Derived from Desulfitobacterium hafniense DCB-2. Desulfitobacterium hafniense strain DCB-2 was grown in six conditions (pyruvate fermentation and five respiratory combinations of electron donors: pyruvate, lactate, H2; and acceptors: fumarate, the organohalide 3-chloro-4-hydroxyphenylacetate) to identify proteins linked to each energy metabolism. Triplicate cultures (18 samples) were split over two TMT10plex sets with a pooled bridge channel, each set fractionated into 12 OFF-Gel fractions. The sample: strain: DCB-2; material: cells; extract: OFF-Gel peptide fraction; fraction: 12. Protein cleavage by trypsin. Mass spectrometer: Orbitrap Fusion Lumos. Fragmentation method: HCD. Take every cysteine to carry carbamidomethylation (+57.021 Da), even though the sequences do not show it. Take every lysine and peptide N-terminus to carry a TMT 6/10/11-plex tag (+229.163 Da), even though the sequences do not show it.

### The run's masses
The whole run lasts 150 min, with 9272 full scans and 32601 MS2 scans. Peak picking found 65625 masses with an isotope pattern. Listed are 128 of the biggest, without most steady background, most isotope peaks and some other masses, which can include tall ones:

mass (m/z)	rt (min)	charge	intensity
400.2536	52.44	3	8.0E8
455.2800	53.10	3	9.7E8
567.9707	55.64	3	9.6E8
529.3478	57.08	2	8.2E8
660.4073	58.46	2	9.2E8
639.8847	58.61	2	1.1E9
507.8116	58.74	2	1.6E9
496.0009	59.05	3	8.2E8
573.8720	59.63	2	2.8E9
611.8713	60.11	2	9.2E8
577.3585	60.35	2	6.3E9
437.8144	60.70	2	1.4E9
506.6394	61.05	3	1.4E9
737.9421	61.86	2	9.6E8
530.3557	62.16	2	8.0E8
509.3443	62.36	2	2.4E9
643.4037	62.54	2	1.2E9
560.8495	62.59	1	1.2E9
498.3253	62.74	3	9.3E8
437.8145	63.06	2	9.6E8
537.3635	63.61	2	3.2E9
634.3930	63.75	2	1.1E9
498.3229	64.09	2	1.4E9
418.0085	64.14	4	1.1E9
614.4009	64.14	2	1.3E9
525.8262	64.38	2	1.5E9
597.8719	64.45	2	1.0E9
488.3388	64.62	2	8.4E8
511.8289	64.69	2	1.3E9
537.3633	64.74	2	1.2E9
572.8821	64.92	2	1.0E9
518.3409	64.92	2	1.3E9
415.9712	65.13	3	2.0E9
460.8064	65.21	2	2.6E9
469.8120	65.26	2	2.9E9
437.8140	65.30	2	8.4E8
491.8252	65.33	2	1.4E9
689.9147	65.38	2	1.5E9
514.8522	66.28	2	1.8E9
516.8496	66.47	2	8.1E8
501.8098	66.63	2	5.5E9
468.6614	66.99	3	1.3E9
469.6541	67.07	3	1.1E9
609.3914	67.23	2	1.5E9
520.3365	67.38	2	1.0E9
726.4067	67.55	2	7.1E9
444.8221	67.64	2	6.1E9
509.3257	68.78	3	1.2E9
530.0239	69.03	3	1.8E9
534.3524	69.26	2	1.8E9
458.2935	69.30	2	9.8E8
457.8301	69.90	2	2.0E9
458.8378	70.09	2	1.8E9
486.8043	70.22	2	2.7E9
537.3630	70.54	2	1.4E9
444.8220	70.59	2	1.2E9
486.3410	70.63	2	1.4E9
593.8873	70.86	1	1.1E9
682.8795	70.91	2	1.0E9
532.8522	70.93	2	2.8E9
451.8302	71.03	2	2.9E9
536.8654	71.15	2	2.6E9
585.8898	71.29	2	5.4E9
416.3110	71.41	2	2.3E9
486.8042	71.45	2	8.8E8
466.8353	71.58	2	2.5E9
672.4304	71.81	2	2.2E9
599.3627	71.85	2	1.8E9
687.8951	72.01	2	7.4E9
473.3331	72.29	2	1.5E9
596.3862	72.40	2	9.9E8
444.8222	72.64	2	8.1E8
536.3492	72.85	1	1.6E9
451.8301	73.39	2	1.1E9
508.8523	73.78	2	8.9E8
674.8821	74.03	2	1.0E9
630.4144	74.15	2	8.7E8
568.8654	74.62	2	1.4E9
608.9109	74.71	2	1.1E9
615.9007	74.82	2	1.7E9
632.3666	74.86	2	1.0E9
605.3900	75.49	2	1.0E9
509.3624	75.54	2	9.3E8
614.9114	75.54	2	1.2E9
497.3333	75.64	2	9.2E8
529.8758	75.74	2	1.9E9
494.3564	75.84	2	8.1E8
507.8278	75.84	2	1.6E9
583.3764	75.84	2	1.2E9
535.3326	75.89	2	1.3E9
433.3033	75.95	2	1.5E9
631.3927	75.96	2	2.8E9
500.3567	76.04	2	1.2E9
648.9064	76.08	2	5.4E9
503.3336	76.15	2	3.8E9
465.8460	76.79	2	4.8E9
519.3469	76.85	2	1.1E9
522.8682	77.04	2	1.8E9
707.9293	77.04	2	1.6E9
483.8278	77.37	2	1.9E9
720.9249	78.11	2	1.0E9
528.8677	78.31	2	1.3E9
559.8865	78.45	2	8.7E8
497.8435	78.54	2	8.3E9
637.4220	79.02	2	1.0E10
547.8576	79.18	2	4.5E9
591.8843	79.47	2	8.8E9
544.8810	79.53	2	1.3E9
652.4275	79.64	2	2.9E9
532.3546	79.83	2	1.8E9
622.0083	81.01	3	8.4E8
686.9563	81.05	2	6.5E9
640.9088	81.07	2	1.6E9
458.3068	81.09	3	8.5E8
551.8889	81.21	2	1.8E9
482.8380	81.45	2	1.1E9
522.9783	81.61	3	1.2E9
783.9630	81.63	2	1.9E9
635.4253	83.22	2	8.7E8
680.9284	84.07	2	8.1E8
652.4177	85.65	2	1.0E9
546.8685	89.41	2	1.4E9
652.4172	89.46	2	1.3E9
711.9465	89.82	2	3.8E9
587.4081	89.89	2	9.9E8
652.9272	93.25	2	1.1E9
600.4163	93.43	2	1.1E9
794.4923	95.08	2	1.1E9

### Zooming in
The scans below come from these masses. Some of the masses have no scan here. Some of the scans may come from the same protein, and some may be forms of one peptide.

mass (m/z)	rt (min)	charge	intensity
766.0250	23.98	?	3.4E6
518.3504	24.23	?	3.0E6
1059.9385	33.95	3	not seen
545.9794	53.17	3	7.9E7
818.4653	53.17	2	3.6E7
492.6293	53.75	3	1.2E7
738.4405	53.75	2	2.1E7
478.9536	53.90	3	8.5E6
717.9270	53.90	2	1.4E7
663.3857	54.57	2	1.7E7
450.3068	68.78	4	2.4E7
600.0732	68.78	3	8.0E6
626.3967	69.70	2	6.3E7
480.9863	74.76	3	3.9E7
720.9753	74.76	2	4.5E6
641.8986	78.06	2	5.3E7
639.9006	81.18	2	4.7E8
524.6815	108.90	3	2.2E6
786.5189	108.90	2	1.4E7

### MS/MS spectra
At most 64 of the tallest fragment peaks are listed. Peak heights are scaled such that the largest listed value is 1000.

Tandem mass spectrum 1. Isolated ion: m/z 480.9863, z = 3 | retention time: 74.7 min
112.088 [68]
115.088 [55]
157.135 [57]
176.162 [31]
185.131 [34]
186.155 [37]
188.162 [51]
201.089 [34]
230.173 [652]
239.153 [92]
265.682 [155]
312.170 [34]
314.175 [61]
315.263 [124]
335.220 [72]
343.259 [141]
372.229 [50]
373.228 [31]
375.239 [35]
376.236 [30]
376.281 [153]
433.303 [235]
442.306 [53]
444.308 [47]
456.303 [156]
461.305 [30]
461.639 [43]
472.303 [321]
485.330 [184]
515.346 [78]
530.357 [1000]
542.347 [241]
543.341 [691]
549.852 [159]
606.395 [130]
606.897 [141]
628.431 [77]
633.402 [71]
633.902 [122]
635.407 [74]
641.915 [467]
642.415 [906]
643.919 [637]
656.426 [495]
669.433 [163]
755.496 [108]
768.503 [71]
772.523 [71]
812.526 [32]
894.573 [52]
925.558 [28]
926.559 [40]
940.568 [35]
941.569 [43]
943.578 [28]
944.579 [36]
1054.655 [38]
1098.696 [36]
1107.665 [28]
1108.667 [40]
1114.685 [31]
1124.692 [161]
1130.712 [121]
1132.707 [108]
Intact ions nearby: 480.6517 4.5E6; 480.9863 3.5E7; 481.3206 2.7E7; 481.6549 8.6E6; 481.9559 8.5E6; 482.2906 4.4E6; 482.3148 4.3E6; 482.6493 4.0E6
Labelled peaks: R-NH3 immonium (112.088), int(AI-CO) (157.135), int(AI) (185.131), int(EA) (201.089), tag ion (230.173), y3^2+ (265.682), int(EAI) (314.175), a1 (315.263), y4-NH3^2+ (335.220), b1 (343.259), y1 (376.281), y2 (433.303), a2 (444.308), b6^2+ (456.303), b2 (472.303), y7^2+ (485.330), a3 (515.346), y3 (530.357), b3 (543.341), y8^2+ (549.852), a4 (628.431), b4 (656.426), y4-NH3 (669.433), b5 (755.496), y5-NH3 (768.503), b6-NH3 (894.573), y8 (1098.696)
Peptide call: IEAIVRPGK, 99%
Protein: Nitrogen regulatory protein P-II (Dhaf_1065, B8FZQ1)

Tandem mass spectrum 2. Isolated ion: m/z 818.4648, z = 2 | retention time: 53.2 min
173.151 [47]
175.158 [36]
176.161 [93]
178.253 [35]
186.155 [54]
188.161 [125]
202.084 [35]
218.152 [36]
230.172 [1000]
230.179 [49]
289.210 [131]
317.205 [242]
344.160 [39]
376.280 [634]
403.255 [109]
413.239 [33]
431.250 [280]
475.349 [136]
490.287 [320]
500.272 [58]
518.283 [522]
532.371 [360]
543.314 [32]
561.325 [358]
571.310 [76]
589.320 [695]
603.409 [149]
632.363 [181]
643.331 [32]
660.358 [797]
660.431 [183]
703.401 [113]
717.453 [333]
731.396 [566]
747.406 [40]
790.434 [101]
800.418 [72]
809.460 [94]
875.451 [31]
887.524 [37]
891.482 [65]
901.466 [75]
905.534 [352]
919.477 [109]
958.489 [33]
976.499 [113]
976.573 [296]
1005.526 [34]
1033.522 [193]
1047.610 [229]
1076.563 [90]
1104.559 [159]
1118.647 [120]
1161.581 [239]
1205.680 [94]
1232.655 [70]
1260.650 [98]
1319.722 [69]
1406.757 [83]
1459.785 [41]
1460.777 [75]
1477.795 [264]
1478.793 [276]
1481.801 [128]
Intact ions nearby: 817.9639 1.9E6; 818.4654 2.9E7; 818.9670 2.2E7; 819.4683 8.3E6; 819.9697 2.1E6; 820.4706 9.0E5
Labelled peaks: int(NS) (202.084), tag ion (230.172), a1 (289.210), b1 (317.205), int(NSAA) (344.160), y1 (376.280), a2 (403.255), b2-H2O (413.239), b2 (431.250), y2 (475.349), a3 (490.287), b3-H2O (500.272), b3 (518.283), y3 (532.371), a4 (561.325), b4-H2O (571.310), b4 (589.320), y4 (603.409), a5 (632.363), b5-NH3 (643.331), b5 (660.358), y5 (660.431), a6 (703.401), y6 (717.453), b6 (731.396), b7-H2O (800.418), parent-H2O^2+ (809.460), y8-H2O (887.524), a8 (891.482), b8-H2O (901.466), y8 (905.534), b8 (919.477), b9-H2O (958.489), b9 (976.499), y9 (976.573), a10 (1005.526), b10 (1033.522), y10 (1047.610), a11 (1076.563), b11 (1104.559), y11 (1118.647), b12 (1161.581), y12 (1205.680), a13 (1232.655), b13 (1260.650), y13 (1319.722)
Peptide call: SNSAAASTGGAGVK, 99%
Protein: Dinitrogenase iron-molybdenum cofactor biosynthesis protein (Dhaf_1982, B8FRA7)

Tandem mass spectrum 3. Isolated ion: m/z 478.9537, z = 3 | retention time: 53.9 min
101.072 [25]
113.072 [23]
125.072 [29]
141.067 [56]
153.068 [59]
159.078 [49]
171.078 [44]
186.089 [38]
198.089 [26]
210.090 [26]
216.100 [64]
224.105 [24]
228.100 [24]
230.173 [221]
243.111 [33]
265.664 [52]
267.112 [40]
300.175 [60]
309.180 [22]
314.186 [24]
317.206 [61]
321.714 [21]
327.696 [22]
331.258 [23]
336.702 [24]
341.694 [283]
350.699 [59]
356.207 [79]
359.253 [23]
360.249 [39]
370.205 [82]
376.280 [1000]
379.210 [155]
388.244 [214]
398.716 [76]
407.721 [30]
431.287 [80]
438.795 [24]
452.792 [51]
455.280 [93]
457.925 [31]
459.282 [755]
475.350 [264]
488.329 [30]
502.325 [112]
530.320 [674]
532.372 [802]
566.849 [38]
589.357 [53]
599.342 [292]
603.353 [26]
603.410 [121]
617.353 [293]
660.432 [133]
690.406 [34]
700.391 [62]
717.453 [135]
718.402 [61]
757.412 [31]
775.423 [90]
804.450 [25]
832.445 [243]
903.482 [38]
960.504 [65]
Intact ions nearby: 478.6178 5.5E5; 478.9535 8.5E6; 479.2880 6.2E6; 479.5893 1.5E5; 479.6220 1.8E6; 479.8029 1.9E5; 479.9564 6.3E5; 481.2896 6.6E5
Compared with scan 2, this peptide measures about 201.08 Da lighter. Shared peaks include scan 2's b1, y1, y2, y3, y4, y5 and y6. Shifted by that mass: that scan's b4 to 388.244 (b2 here), b5 to 459.282 (b3 here), b6 to 530.320 (b4 here), b8 to 718.402 (b6 here), b9 to 775.423 (b7 here).
Labelled peaks: int(AS-H2O) (141.067), int(AS) (159.078), int(GGA) (186.089), int(TGG-H2O) (198.089), int(TGG) (216.100), tag ion (230.173), int(GGAG) (243.111), b1 (317.206), y1-NH3 (359.253), a2 (360.249), y1 (376.280), b2 (388.244), a3 (431.287), b3 (459.282), y2 (475.350), a4 (502.325), b4 (530.320), y3 (532.372), a5 (589.357), b5-H2O (599.342), y4 (603.410), b5 (617.353), y5 (660.432), a6 (690.406), b6-H2O (700.391), y6 (717.453), b6 (718.402), b7-H2O (757.412), b7 (775.423), a8 (804.450), b8 (832.445), b9 (903.482), b10 (960.504)
Peptide call: SAAASTGGAGVK, 99%
Protein: Dinitrogenase iron-molybdenum cofactor biosynthesis protein (Dhaf_1982, B8FRA7)

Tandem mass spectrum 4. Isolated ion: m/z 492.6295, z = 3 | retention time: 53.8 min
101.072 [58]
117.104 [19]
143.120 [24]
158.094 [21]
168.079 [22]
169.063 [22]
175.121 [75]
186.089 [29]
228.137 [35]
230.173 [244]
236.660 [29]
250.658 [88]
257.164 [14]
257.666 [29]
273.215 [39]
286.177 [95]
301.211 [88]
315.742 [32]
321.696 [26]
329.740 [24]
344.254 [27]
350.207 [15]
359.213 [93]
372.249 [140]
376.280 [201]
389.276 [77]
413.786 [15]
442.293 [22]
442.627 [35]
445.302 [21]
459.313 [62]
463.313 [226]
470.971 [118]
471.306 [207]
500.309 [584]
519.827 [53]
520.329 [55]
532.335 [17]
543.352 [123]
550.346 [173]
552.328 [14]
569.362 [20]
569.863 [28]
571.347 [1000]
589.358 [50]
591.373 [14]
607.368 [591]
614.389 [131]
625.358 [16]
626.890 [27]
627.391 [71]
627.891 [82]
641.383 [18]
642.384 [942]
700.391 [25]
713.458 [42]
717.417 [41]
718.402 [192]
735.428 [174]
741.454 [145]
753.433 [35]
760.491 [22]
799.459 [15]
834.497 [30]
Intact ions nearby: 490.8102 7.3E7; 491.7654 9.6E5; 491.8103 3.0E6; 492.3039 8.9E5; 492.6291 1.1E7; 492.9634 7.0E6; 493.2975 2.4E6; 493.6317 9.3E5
Labelled peaks: Q immonium (101.072), int(QG-CO) (158.094), int(QG) (186.089), int(VQ) (228.137), tag ion (230.173), a1 (273.215), b1 (301.211), a2 (344.254), y5-H2O^2+ (359.213), b2 (372.249), y1 (376.280), y2-H2O (445.302), y2 (463.313), b3 (500.309), y3-H2O (532.335), a4 (543.352), y3 (550.346), b4 (571.347), y4-H2O (589.358), y4 (607.368), a5 (614.389), b5-NH3 (625.358), b5 (642.384), a6 (713.458), y5-H2O (717.417), y5-NH3 (718.402), y5 (735.428), b6 (741.454), y6 (834.497)
Peptide call: AAQAAVQGSSK, 99%
Protein: Methyl-accepting chemotaxis sensory transducer (Dhaf_3774, B8FRN0)

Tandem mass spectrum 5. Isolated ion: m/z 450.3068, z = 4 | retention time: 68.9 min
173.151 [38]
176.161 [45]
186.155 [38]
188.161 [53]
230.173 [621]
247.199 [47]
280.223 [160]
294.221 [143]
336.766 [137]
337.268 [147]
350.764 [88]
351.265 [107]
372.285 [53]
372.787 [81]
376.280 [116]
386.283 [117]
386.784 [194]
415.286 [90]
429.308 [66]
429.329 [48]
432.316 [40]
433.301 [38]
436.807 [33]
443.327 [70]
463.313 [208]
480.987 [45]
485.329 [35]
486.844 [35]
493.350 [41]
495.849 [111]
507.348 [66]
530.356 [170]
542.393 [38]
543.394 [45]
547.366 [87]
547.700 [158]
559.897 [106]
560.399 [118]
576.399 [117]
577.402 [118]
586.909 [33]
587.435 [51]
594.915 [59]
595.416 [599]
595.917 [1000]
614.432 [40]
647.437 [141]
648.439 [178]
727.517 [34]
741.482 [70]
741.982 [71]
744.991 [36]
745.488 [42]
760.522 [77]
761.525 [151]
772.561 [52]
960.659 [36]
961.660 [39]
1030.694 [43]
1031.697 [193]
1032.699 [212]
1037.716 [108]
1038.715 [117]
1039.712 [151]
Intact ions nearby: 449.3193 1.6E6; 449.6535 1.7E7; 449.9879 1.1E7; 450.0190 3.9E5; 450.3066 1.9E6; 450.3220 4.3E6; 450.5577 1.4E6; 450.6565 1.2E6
Relative to scan 1, the neutral mass is about 357.26 Da heavier. Recurring here: that scan's y1, y2, y3 and y7^2+.
Labelled peaks: tag ion (230.173), b1^2+ (294.221), b2^2+ (350.764), y1 (376.280), b3^2+ (415.286), y2 (433.301), y7^2+ (485.329), b5^2+ (507.348), y3 (530.356), b1 (587.435)
Peptide call: KIEAIVRPGK, 90%
Protein: Nitrogen regulatory protein P-II (Dhaf_1065, B8FZQ1)

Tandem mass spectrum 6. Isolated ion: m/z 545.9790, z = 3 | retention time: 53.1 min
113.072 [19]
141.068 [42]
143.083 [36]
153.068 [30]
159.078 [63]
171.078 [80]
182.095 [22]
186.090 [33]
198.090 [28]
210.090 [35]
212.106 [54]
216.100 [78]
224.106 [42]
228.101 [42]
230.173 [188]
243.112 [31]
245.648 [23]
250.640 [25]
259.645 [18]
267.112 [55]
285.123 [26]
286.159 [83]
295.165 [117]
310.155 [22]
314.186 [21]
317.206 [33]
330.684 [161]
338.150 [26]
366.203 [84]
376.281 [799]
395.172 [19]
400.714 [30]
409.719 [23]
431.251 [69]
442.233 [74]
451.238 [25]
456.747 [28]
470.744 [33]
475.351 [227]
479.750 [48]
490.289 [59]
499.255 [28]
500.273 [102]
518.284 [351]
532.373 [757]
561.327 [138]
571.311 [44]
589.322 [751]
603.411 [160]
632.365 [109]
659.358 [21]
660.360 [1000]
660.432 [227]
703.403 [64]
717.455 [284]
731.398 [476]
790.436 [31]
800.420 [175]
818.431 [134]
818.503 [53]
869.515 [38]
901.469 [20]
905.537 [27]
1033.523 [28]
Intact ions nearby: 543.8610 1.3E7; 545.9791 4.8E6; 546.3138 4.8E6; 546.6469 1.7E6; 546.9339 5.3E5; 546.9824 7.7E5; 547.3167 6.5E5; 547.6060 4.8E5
The same neutral mass as scan 2, in a different charge state and at about the same time. Recurring here: scan 2's b10, y1, y2, y3, y4, y5, y6 and y8.
Labelled peaks: int(SA-H2O) (141.068), int(AA) (143.083), int(SA) (159.078), int(GGA) (186.090), int(TGG-H2O) (198.090), int(TGG) (216.100), tag ion (230.173), int(GGAG) (243.112), b1 (317.206), y1 (376.281), b2 (431.251), y2 (475.351), a3 (490.289), b3-H2O (500.273), b3 (518.284), y3 (532.373), a4 (561.327), b4-H2O (571.311), b4 (589.322), y4 (603.411), a5 (632.365), b5 (660.360), y5 (660.432), a6 (703.403), y6 (717.455), b6 (731.398), a7 (790.436), b7-H2O (800.420), b7 (818.431), y7 (818.503), b8-H2O (901.469), y8 (905.537), b10 (1033.523)
Peptide call: SNSAAASTGGAGVK, 99%
Protein: Dinitrogenase iron-molybdenum cofactor biosynthesis protein (Dhaf_1982, B8FRA7)

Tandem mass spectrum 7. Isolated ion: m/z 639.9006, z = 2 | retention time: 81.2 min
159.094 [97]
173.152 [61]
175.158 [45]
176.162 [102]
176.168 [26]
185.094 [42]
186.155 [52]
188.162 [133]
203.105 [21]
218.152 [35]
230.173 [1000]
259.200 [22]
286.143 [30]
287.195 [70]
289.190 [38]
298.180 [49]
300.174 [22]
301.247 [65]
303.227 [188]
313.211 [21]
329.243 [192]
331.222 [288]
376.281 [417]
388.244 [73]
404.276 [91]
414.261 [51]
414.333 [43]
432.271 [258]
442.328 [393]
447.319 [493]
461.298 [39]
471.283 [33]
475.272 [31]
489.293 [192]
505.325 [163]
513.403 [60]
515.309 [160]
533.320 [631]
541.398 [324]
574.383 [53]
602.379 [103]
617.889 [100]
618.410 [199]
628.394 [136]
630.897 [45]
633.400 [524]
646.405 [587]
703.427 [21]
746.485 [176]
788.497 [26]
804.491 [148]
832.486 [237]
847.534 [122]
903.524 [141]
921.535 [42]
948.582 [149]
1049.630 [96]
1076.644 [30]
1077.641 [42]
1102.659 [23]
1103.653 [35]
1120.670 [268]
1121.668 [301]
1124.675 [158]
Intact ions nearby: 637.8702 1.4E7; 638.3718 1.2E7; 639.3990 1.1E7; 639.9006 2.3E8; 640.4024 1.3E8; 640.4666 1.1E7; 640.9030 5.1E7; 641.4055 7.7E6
Labelled peaks: W immonium (159.094), int(TT-H2O) (185.094), int(TT) (203.105), tag ion (230.173), int(LW) (300.174), a1 (303.227), b1 (331.222), y1 (376.281), a2 (404.276), b2-H2O (414.261), b2 (432.271), y2 (447.319), a3 (505.325), b3-H2O (515.309), b3 (533.320), a4 (618.410), b4-H2O (628.394), parent-H2O^2+ (630.897), y3 (633.400), b4 (646.405), y4 (746.485), a5 (804.491), b5 (832.486), y5 (847.534), b6 (903.524), y6 (948.582)
Peptide call: TTTLWAK, 99%
Protein: Dinitrogenase iron-molybdenum cofactor biosynthesis protein (Dhaf_1982, B8FRA7)

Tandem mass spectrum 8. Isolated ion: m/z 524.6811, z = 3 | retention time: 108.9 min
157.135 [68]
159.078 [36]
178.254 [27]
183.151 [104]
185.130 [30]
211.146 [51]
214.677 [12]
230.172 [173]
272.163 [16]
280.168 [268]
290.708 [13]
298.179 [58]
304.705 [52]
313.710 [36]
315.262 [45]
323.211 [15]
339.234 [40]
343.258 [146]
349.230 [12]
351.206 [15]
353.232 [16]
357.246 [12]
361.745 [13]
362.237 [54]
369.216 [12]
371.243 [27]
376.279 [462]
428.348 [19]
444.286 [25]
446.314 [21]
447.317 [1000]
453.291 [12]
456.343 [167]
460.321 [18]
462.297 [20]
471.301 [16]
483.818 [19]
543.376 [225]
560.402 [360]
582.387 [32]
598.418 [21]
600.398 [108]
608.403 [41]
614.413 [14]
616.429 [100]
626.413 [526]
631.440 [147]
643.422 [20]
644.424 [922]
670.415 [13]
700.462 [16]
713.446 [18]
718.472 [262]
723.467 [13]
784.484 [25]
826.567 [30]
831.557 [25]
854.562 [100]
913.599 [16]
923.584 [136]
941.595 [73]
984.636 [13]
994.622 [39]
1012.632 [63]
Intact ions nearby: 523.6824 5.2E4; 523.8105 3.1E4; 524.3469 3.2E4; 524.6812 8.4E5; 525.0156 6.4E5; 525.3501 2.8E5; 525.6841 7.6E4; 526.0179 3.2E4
Labelled peaks: int(AL-CO) (157.135), int(SA) (159.078), int(PL-CO) (183.151), int(AL) (185.130), int(PL) (211.146), tag ion (230.172), int(LSA) (272.163), int(PLS-H2O) (280.168), int(PLS) (298.179), a1 (315.262), b1 (343.258), int(PLSA) (369.216), y1 (376.279), a2 (428.348), y2 (447.317), b2 (456.343), b3 (543.376), y3 (560.402), y4-NH3 (614.413), a4 (616.429), b4-H2O (626.413), y4 (631.440), b4 (644.424), y5-H2O (700.462), y5 (718.472), b5-H2O (723.467), a6 (826.567), y6 (831.557), b6 (854.562), a7 (913.599), b7-H2O (923.584), b7 (941.595), a8 (984.636), b8-H2O (994.622), b8 (1012.632)
Peptide call: LISTPLSALAK, 99%
Protein: Methyl-accepting chemotaxis sensory transducer (Dhaf_3774, B8FRN0)

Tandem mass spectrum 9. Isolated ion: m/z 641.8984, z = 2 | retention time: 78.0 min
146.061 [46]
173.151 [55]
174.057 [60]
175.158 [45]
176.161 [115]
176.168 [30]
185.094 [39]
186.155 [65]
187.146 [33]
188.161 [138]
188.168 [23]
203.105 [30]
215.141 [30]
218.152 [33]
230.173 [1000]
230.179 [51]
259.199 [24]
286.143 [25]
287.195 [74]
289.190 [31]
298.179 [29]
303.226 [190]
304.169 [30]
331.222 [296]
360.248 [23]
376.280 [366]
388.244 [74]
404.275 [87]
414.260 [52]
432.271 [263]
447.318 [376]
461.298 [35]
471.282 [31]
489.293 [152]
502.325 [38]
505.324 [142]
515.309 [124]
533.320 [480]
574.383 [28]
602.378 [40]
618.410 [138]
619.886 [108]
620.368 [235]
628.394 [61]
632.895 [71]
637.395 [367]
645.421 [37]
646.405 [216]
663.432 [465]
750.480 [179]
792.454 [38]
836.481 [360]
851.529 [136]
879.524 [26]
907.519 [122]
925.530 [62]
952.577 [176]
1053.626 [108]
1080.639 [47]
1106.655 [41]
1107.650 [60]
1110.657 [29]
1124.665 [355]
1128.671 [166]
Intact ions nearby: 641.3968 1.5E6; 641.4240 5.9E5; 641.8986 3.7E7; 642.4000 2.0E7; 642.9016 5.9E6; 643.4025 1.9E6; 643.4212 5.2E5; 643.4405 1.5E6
Relative to scan 7, the neutral mass is about 4.00 Da heavier. Recurring here: scan 7's b1, b2, b3, b4, y1 and y2. Moved by the same mass: that scan's b5 to 836.481, b6 to 907.519, y3 to 637.395, y4 to 750.480, y5 to 851.529.
Labelled peaks: int(TT-H2O) (185.094), int(TL-CO) (187.146), int(TT) (203.105), int(TL) (215.141), tag ion (230.173), a1 (303.226), int(LW[+3.9949]) (304.169), b1 (331.222), y1 (376.280), a2 (404.275), b2-H2O (414.260), b2 (432.271), y2 (447.318), a3 (505.324), b3-H2O (515.309), b3 (533.320), a4 (618.410), y3-NH3 (620.368), b4-H2O (628.394), parent-H2O^2+ (632.895), y3 (637.395), b4 (646.405), y4 (750.480), b5 (836.481), y5 (851.529), a6 (879.524), b6 (907.519), y6 (952.577)
Peptide call: TTTLW[+3.9949]AK, 90%
Protein: Dinitrogenase iron-molybdenum cofactor biosynthesis protein (Dhaf_1982, B8FRA7)

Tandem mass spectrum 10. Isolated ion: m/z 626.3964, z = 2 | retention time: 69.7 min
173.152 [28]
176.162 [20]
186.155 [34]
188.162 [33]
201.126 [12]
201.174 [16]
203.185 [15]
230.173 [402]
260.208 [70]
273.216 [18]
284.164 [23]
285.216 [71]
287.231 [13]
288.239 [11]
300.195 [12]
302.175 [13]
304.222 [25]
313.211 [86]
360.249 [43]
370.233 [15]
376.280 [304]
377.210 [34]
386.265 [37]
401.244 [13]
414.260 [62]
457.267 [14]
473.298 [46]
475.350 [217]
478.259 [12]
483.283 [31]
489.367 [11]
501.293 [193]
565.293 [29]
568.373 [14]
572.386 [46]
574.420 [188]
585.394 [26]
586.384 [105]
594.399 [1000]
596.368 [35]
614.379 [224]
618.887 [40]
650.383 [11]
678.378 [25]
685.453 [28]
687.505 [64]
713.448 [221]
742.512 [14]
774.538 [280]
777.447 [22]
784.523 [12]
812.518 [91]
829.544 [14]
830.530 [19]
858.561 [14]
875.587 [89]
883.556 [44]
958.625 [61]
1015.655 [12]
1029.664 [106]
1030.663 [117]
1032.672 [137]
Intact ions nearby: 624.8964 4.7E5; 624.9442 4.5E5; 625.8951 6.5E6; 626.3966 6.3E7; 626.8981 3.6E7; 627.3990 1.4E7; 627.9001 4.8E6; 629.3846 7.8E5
Labelled peaks: tag ion (230.173), int(TSI-H2O) (284.164), int(SIV) (300.195), int(TSI) (302.175), y1 (376.280), b1 (377.210), int(TSIV) (401.244), b2-CH4SO (414.260), y2 (475.350), b2 (478.259), b3-CH4SO (501.293), b3 (565.293), y3 (574.420), parent-CH4SO^2+ (594.399), b4-CH4SO (614.379), a4 (650.383), b4 (678.378), y4 (687.505), b5-CH4SO (713.448), y5 (774.538), b5 (777.447), b6-CH4SO (812.518), y6-NH3 (858.561), y6 (875.587)
Peptide call: M[+15.9949]TSIVVK, 99%
Protein: Major membrane immunogen, membrane-anchored lipoprotein (Dhaf_1503, B8FP30)

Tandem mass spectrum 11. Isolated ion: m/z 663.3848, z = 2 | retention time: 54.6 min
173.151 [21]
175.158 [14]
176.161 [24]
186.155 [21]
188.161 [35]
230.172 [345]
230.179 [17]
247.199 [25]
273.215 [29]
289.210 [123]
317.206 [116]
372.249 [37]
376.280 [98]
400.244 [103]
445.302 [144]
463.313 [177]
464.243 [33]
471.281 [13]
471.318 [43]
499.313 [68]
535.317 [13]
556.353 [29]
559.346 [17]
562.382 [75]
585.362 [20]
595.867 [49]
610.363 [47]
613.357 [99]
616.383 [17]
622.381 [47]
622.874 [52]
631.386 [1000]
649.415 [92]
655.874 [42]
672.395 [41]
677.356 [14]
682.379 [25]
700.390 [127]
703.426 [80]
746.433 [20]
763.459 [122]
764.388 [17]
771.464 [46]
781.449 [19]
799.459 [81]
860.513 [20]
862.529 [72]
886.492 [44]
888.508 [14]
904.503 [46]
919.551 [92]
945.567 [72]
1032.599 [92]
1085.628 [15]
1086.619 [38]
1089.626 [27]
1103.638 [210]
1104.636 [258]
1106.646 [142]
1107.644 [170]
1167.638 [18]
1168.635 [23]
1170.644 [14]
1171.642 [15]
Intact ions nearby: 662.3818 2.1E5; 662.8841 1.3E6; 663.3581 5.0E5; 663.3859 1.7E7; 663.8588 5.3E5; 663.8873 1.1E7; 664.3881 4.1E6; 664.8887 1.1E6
Labelled peaks: tag ion (230.172), a1 (289.210), b1 (317.206), y1 (376.280), b2-CH4SO (400.244), y2-H2O (445.302), y2 (463.313), b2 (464.243), b3-CH4SO (499.313), a3 (535.317), y3 (562.382), b4-CH4SO (613.357), parent-CH4SO^2+ (631.386), y4 (649.415), b4 (677.356), b5-CH4SO (700.390), y5-NH3 (746.433), y5 (763.459), b5 (764.388), b6-CH4SO (799.459), y6 (862.529), b7-CH4SO (886.492), y7-CH4SO (945.567)
Peptide call: SM[+15.9949]VNSVSK, 99%
Protein: Methyl-accepting chemotaxis sensory transducer (Dhaf_3774, B8FRN0)

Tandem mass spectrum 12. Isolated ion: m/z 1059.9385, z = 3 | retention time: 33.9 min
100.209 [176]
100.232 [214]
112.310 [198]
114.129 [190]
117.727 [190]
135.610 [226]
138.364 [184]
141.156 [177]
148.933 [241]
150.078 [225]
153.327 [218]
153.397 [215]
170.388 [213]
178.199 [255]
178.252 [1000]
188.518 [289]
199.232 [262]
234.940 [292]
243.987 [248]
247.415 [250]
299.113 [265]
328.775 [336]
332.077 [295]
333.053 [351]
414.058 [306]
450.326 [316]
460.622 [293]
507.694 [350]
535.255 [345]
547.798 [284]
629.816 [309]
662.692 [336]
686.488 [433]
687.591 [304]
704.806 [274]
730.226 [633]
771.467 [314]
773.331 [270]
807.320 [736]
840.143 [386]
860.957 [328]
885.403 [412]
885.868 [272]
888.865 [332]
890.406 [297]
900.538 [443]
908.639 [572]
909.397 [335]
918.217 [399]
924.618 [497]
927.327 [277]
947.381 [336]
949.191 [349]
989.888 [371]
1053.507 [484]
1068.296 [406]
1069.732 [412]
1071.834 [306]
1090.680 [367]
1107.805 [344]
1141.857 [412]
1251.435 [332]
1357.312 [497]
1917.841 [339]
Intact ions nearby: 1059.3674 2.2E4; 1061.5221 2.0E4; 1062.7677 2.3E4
Labelled peaks: no ion series assigned
Peptide call: none found

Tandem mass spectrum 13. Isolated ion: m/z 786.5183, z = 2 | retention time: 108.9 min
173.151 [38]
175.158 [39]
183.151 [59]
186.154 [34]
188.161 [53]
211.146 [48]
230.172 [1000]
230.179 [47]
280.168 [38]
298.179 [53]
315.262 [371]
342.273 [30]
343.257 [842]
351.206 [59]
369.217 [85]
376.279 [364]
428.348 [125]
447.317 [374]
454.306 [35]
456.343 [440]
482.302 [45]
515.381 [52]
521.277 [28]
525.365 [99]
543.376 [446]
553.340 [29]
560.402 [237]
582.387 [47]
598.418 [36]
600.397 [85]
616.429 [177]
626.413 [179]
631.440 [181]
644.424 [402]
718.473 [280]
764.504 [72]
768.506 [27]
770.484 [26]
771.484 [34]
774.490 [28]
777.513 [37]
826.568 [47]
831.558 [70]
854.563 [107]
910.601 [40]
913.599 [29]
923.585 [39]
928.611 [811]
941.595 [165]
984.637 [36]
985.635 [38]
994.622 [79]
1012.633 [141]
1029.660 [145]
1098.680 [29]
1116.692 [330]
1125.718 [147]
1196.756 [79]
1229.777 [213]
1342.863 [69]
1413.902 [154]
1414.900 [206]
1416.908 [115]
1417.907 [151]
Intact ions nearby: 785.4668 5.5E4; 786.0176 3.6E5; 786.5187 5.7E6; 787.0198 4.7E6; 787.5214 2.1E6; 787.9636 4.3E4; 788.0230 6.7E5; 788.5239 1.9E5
Same neutral mass as scan 8, in a different charge state and at about the same time. The peaks in common include scan 8's b7, b8, y1, y2, y3, y4, y5 and y6.
Labelled peaks: int(PL-CO) (183.151), int(PL) (211.146), tag ion (230.172), int(PLS-H2O) (280.168), int(PLS) (298.179), a1 (315.262), b1 (343.257), int(PLSA) (369.217), y1 (376.279), a2 (428.348), y2 (447.317), b2 (456.343), int(PLSAL) (482.302), a3 (515.381), b3-H2O (525.365), b3 (543.376), int(PLSALA) (553.340), y3 (560.402), a4 (616.429), b4-H2O (626.413), y4 (631.440), b4 (644.424), y5 (718.473), parent-H2O^2+ (777.513), a6 (826.568), y6 (831.558), b6 (854.563), y7-H2O (910.601), a7 (913.599), b7-H2O (923.585), y7 (928.611), b7 (941.595), a8 (984.637), a8 M+1 (985.635), b8-H2O (994.622), b8 (1012.633), y8 (1029.660), y9-H2O (1098.680), y9 (1116.692), b9 (1125.718), b10 (1196.756), y10 (1229.777)
Peptide call: LISTPLSALAK, 99%
Protein: Methyl-accepting chemotaxis sensory transducer (Dhaf_3774, B8FRN0)

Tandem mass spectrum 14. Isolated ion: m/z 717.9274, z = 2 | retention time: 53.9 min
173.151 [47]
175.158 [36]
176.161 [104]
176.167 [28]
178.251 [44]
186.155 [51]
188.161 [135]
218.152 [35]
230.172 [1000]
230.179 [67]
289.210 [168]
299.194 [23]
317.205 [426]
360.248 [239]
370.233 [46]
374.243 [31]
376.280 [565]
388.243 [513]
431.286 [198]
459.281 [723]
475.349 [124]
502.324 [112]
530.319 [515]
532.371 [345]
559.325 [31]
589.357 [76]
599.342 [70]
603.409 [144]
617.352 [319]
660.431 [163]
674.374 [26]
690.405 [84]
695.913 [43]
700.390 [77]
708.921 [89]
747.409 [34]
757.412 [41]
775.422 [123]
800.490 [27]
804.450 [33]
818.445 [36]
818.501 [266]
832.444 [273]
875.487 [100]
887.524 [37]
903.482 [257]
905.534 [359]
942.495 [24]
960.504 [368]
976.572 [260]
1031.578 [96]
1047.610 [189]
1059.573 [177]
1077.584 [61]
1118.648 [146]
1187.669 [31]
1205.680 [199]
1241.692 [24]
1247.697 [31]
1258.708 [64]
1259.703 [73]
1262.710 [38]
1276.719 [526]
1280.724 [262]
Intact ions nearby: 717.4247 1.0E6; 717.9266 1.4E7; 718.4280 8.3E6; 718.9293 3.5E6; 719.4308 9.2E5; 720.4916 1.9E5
Same neutral mass as scan 3, in a different charge state and at about the same time. Recurring here: that scan's b8, b9, b10, y1, y2, y3, y4 and y5.
Labelled peaks: tag ion (230.172), a1 (289.210), b1 (317.205), a2 (360.248), b2-H2O (370.233), y1 (376.280), b2 (388.243), a3 (431.286), b3 (459.281), y2 (475.349), a4 (502.324), b4 (530.319), y3 (532.371), a5 (589.357), b5-H2O (599.342), y4 (603.409), b5 (617.352), y5 (660.431), b6-H2O (700.390), parent-H2O^2+ (708.921), b7-H2O (757.412), b7 (775.422), y7-H2O (800.490), a8 (804.450), y7 (818.501), b8 (832.444), a9 (875.487), y8-H2O (887.524), b9 (903.482), y8 (905.534), b10-H2O (942.495), b10 (960.504), y9 (976.572), a11 (1031.578), y10 (1047.610), b11 (1059.573), y11 (1118.648)
Peptide call: SAAASTGGAGVK, 99%
Protein: Dinitrogenase iron-molybdenum cofactor biosynthesis protein (Dhaf_1982, B8FRA7)

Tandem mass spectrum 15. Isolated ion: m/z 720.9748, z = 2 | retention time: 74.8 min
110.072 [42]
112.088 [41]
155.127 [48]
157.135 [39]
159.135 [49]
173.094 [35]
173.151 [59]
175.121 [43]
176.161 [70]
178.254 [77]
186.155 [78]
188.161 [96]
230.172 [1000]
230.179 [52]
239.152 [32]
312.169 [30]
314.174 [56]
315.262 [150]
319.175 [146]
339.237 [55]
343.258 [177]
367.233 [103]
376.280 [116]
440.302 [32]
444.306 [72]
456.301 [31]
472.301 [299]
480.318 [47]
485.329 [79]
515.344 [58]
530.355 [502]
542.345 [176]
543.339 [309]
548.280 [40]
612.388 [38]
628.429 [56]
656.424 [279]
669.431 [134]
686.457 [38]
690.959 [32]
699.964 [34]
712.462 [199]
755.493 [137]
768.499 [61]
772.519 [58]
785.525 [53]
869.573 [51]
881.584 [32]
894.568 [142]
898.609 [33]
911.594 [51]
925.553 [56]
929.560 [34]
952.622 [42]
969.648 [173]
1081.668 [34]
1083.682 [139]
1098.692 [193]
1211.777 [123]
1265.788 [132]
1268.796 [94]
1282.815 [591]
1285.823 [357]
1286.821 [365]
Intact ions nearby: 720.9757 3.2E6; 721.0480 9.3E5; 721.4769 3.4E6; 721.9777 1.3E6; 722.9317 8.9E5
The same neutral mass as scan 1, at another charge and at about the same time. The peaks in common include scan 1's b3, b4, b5, b6^2+, y1, y3, y7^2+ and y8.
Labelled peaks: R-NH3 immonium (112.088), tag ion (230.172), int(EAI) (314.174), a1 (315.262), b1 (343.258), y1 (376.280), int(AIVR) (440.302), a2 (444.306), b6^2+ (456.301), b2 (472.301), y7^2+ (485.329), a3 (515.344), y3 (530.355), b3 (543.339), a4 (628.429), b4 (656.424), y4-NH3 (669.431), y4 (686.457), parent-NH3^2+ (712.462), b5 (755.493), y5-NH3 (768.499), y5 (785.525), y6-NH3 (881.584), b6-NH3 (894.568), y6 (898.609), b6 (911.594), y7-NH3 (952.622), y7 (969.648), y8-NH3 (1081.668), y8 (1098.692)
Peptide call: IEAIVRPGK, 99%
Protein: Nitrogen regulatory protein P-II (Dhaf_1065, B8FZQ1)

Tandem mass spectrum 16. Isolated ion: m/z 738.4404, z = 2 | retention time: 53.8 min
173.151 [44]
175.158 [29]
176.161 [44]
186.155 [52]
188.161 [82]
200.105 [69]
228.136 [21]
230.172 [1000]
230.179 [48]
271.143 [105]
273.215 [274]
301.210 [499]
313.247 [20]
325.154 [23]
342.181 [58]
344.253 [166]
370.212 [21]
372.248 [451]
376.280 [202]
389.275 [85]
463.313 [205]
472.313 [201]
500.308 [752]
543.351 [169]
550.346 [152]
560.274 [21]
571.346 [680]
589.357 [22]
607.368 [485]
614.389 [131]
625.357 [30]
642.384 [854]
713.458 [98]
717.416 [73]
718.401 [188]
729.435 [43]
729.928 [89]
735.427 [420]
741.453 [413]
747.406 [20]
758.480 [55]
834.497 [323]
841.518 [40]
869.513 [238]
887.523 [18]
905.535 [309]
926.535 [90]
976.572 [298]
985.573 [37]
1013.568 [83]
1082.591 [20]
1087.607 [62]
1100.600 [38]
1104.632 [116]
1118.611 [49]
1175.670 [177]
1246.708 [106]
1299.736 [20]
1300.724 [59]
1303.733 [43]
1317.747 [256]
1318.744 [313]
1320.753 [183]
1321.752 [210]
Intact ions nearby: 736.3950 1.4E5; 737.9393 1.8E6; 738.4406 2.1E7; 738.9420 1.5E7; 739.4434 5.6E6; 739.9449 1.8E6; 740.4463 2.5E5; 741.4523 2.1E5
Same neutral mass as scan 4, at another charge and at about the same time. The peaks in common include scan 4's b5, b6, y1, y2, y3, y4, y5 and y6.
Labelled peaks: int(AQ) (200.105), int(VQ) (228.136), tag ion (230.172), int(AQA) (271.143), a1 (273.215), b1 (301.210), int(AQAA) (342.181), a2 (344.253), int(QAAV) (370.212), b2 (372.248), y1 (376.280), y2 (463.313), a3 (472.313), b3 (500.308), a4 (543.351), y3 (550.346), b4 (571.346), y4-H2O (589.357), y4 (607.368), a5 (614.389), b5-NH3 (625.357), b5 (642.384), a6 (713.458), y5-H2O (717.416), y5-NH3 (718.401), parent-H2O^2+ (729.435), parent-NH3^2+ (729.928), y5 (735.427), b6 (741.453), y6 (834.497), a7 (841.518), b7 (869.513), y7-H2O (887.523), y7 (905.535), b8 (926.535), y8 (976.572), a9 (985.573), b9 (1013.568), b10-H2O (1082.591), y9-NH3 (1087.607), b10 (1100.600), y9 (1104.632), y10 (1175.670)
Peptide call: AAQAAVQGSSK, 99%
Protein: Methyl-accepting chemotaxis sensory transducer (Dhaf_3774, B8FRN0)

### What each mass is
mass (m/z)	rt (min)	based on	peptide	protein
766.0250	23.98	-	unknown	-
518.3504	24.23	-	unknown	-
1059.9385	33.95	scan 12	unknown	-
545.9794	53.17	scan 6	SNSAAASTGGAGVK	Dinitrogenase iron-molybdenum cofactor biosynthesis protein (B8FRA7)
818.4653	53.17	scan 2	SNSAAASTGGAGVK	Dinitrogenase iron-molybdenum cofactor biosynthesis protein (B8FRA7)
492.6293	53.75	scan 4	AAQAAVQGSSK	Methyl-accepting chemotaxis sensory transducer (B8FRN0)
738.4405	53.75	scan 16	AAQAAVQGSSK	Methyl-accepting chemotaxis sensory transducer (B8FRN0)
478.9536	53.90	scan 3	SAAASTGGAGVK	Dinitrogenase iron-molybdenum cofactor biosynthesis protein (B8FRA7)
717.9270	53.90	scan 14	SAAASTGGAGVK	Dinitrogenase iron-molybdenum cofactor biosynthesis protein (B8FRA7)
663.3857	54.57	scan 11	SM[+15.9949]VNSVSK	Methyl-accepting chemotaxis sensory transducer (B8FRN0)
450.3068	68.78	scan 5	KIEAIVRPGK	Nitrogen regulatory protein P-II (B8FZQ1)
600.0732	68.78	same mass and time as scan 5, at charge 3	KIEAIVRPGK	Nitrogen regulatory protein P-II (B8FZQ1)
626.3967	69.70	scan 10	M[+15.9949]TSIVVK	Major membrane immunogen, membrane-anchored lipoprotein (B8FP30)
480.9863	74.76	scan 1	IEAIVRPGK	Nitrogen regulatory protein P-II (B8FZQ1)
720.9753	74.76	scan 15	IEAIVRPGK	Nitrogen regulatory protein P-II (B8FZQ1)
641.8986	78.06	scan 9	TTTLW[+3.9949]AK	Dinitrogenase iron-molybdenum cofactor biosynthesis protein (B8FRA7)
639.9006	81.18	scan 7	TTTLWAK	Dinitrogenase iron-molybdenum cofactor biosynthesis protein (B8FRA7)
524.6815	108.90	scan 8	LISTPLSALAK	Methyl-accepting chemotaxis sensory transducer (B8FRN0)
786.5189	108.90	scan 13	LISTPLSALAK	Methyl-accepting chemotaxis sensory transducer (B8FRN0)

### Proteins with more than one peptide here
- Scans 1, 5 and 15: 2 peptides of Nitrogen regulatory protein P-II (Dhaf_1065, B8FZQ1). These scans cover residues 3-12 of its 112 residues.
- Scans 2, 3, 6, 7, 9 and 14: 3 peptides of Dinitrogenase iron-molybdenum cofactor biosynthesis protein (Dhaf_1982, B8FRA7). These scans cover residues 40-53 and 89-95 of its 122 residues.
- Scans 4, 8, 11, 13 and 16: 3 peptides of Methyl-accepting chemotaxis sensory transducer (Dhaf_3774, B8FRN0). These scans cover residues 214-224, 347-357 and 514-521 of its 574 residues.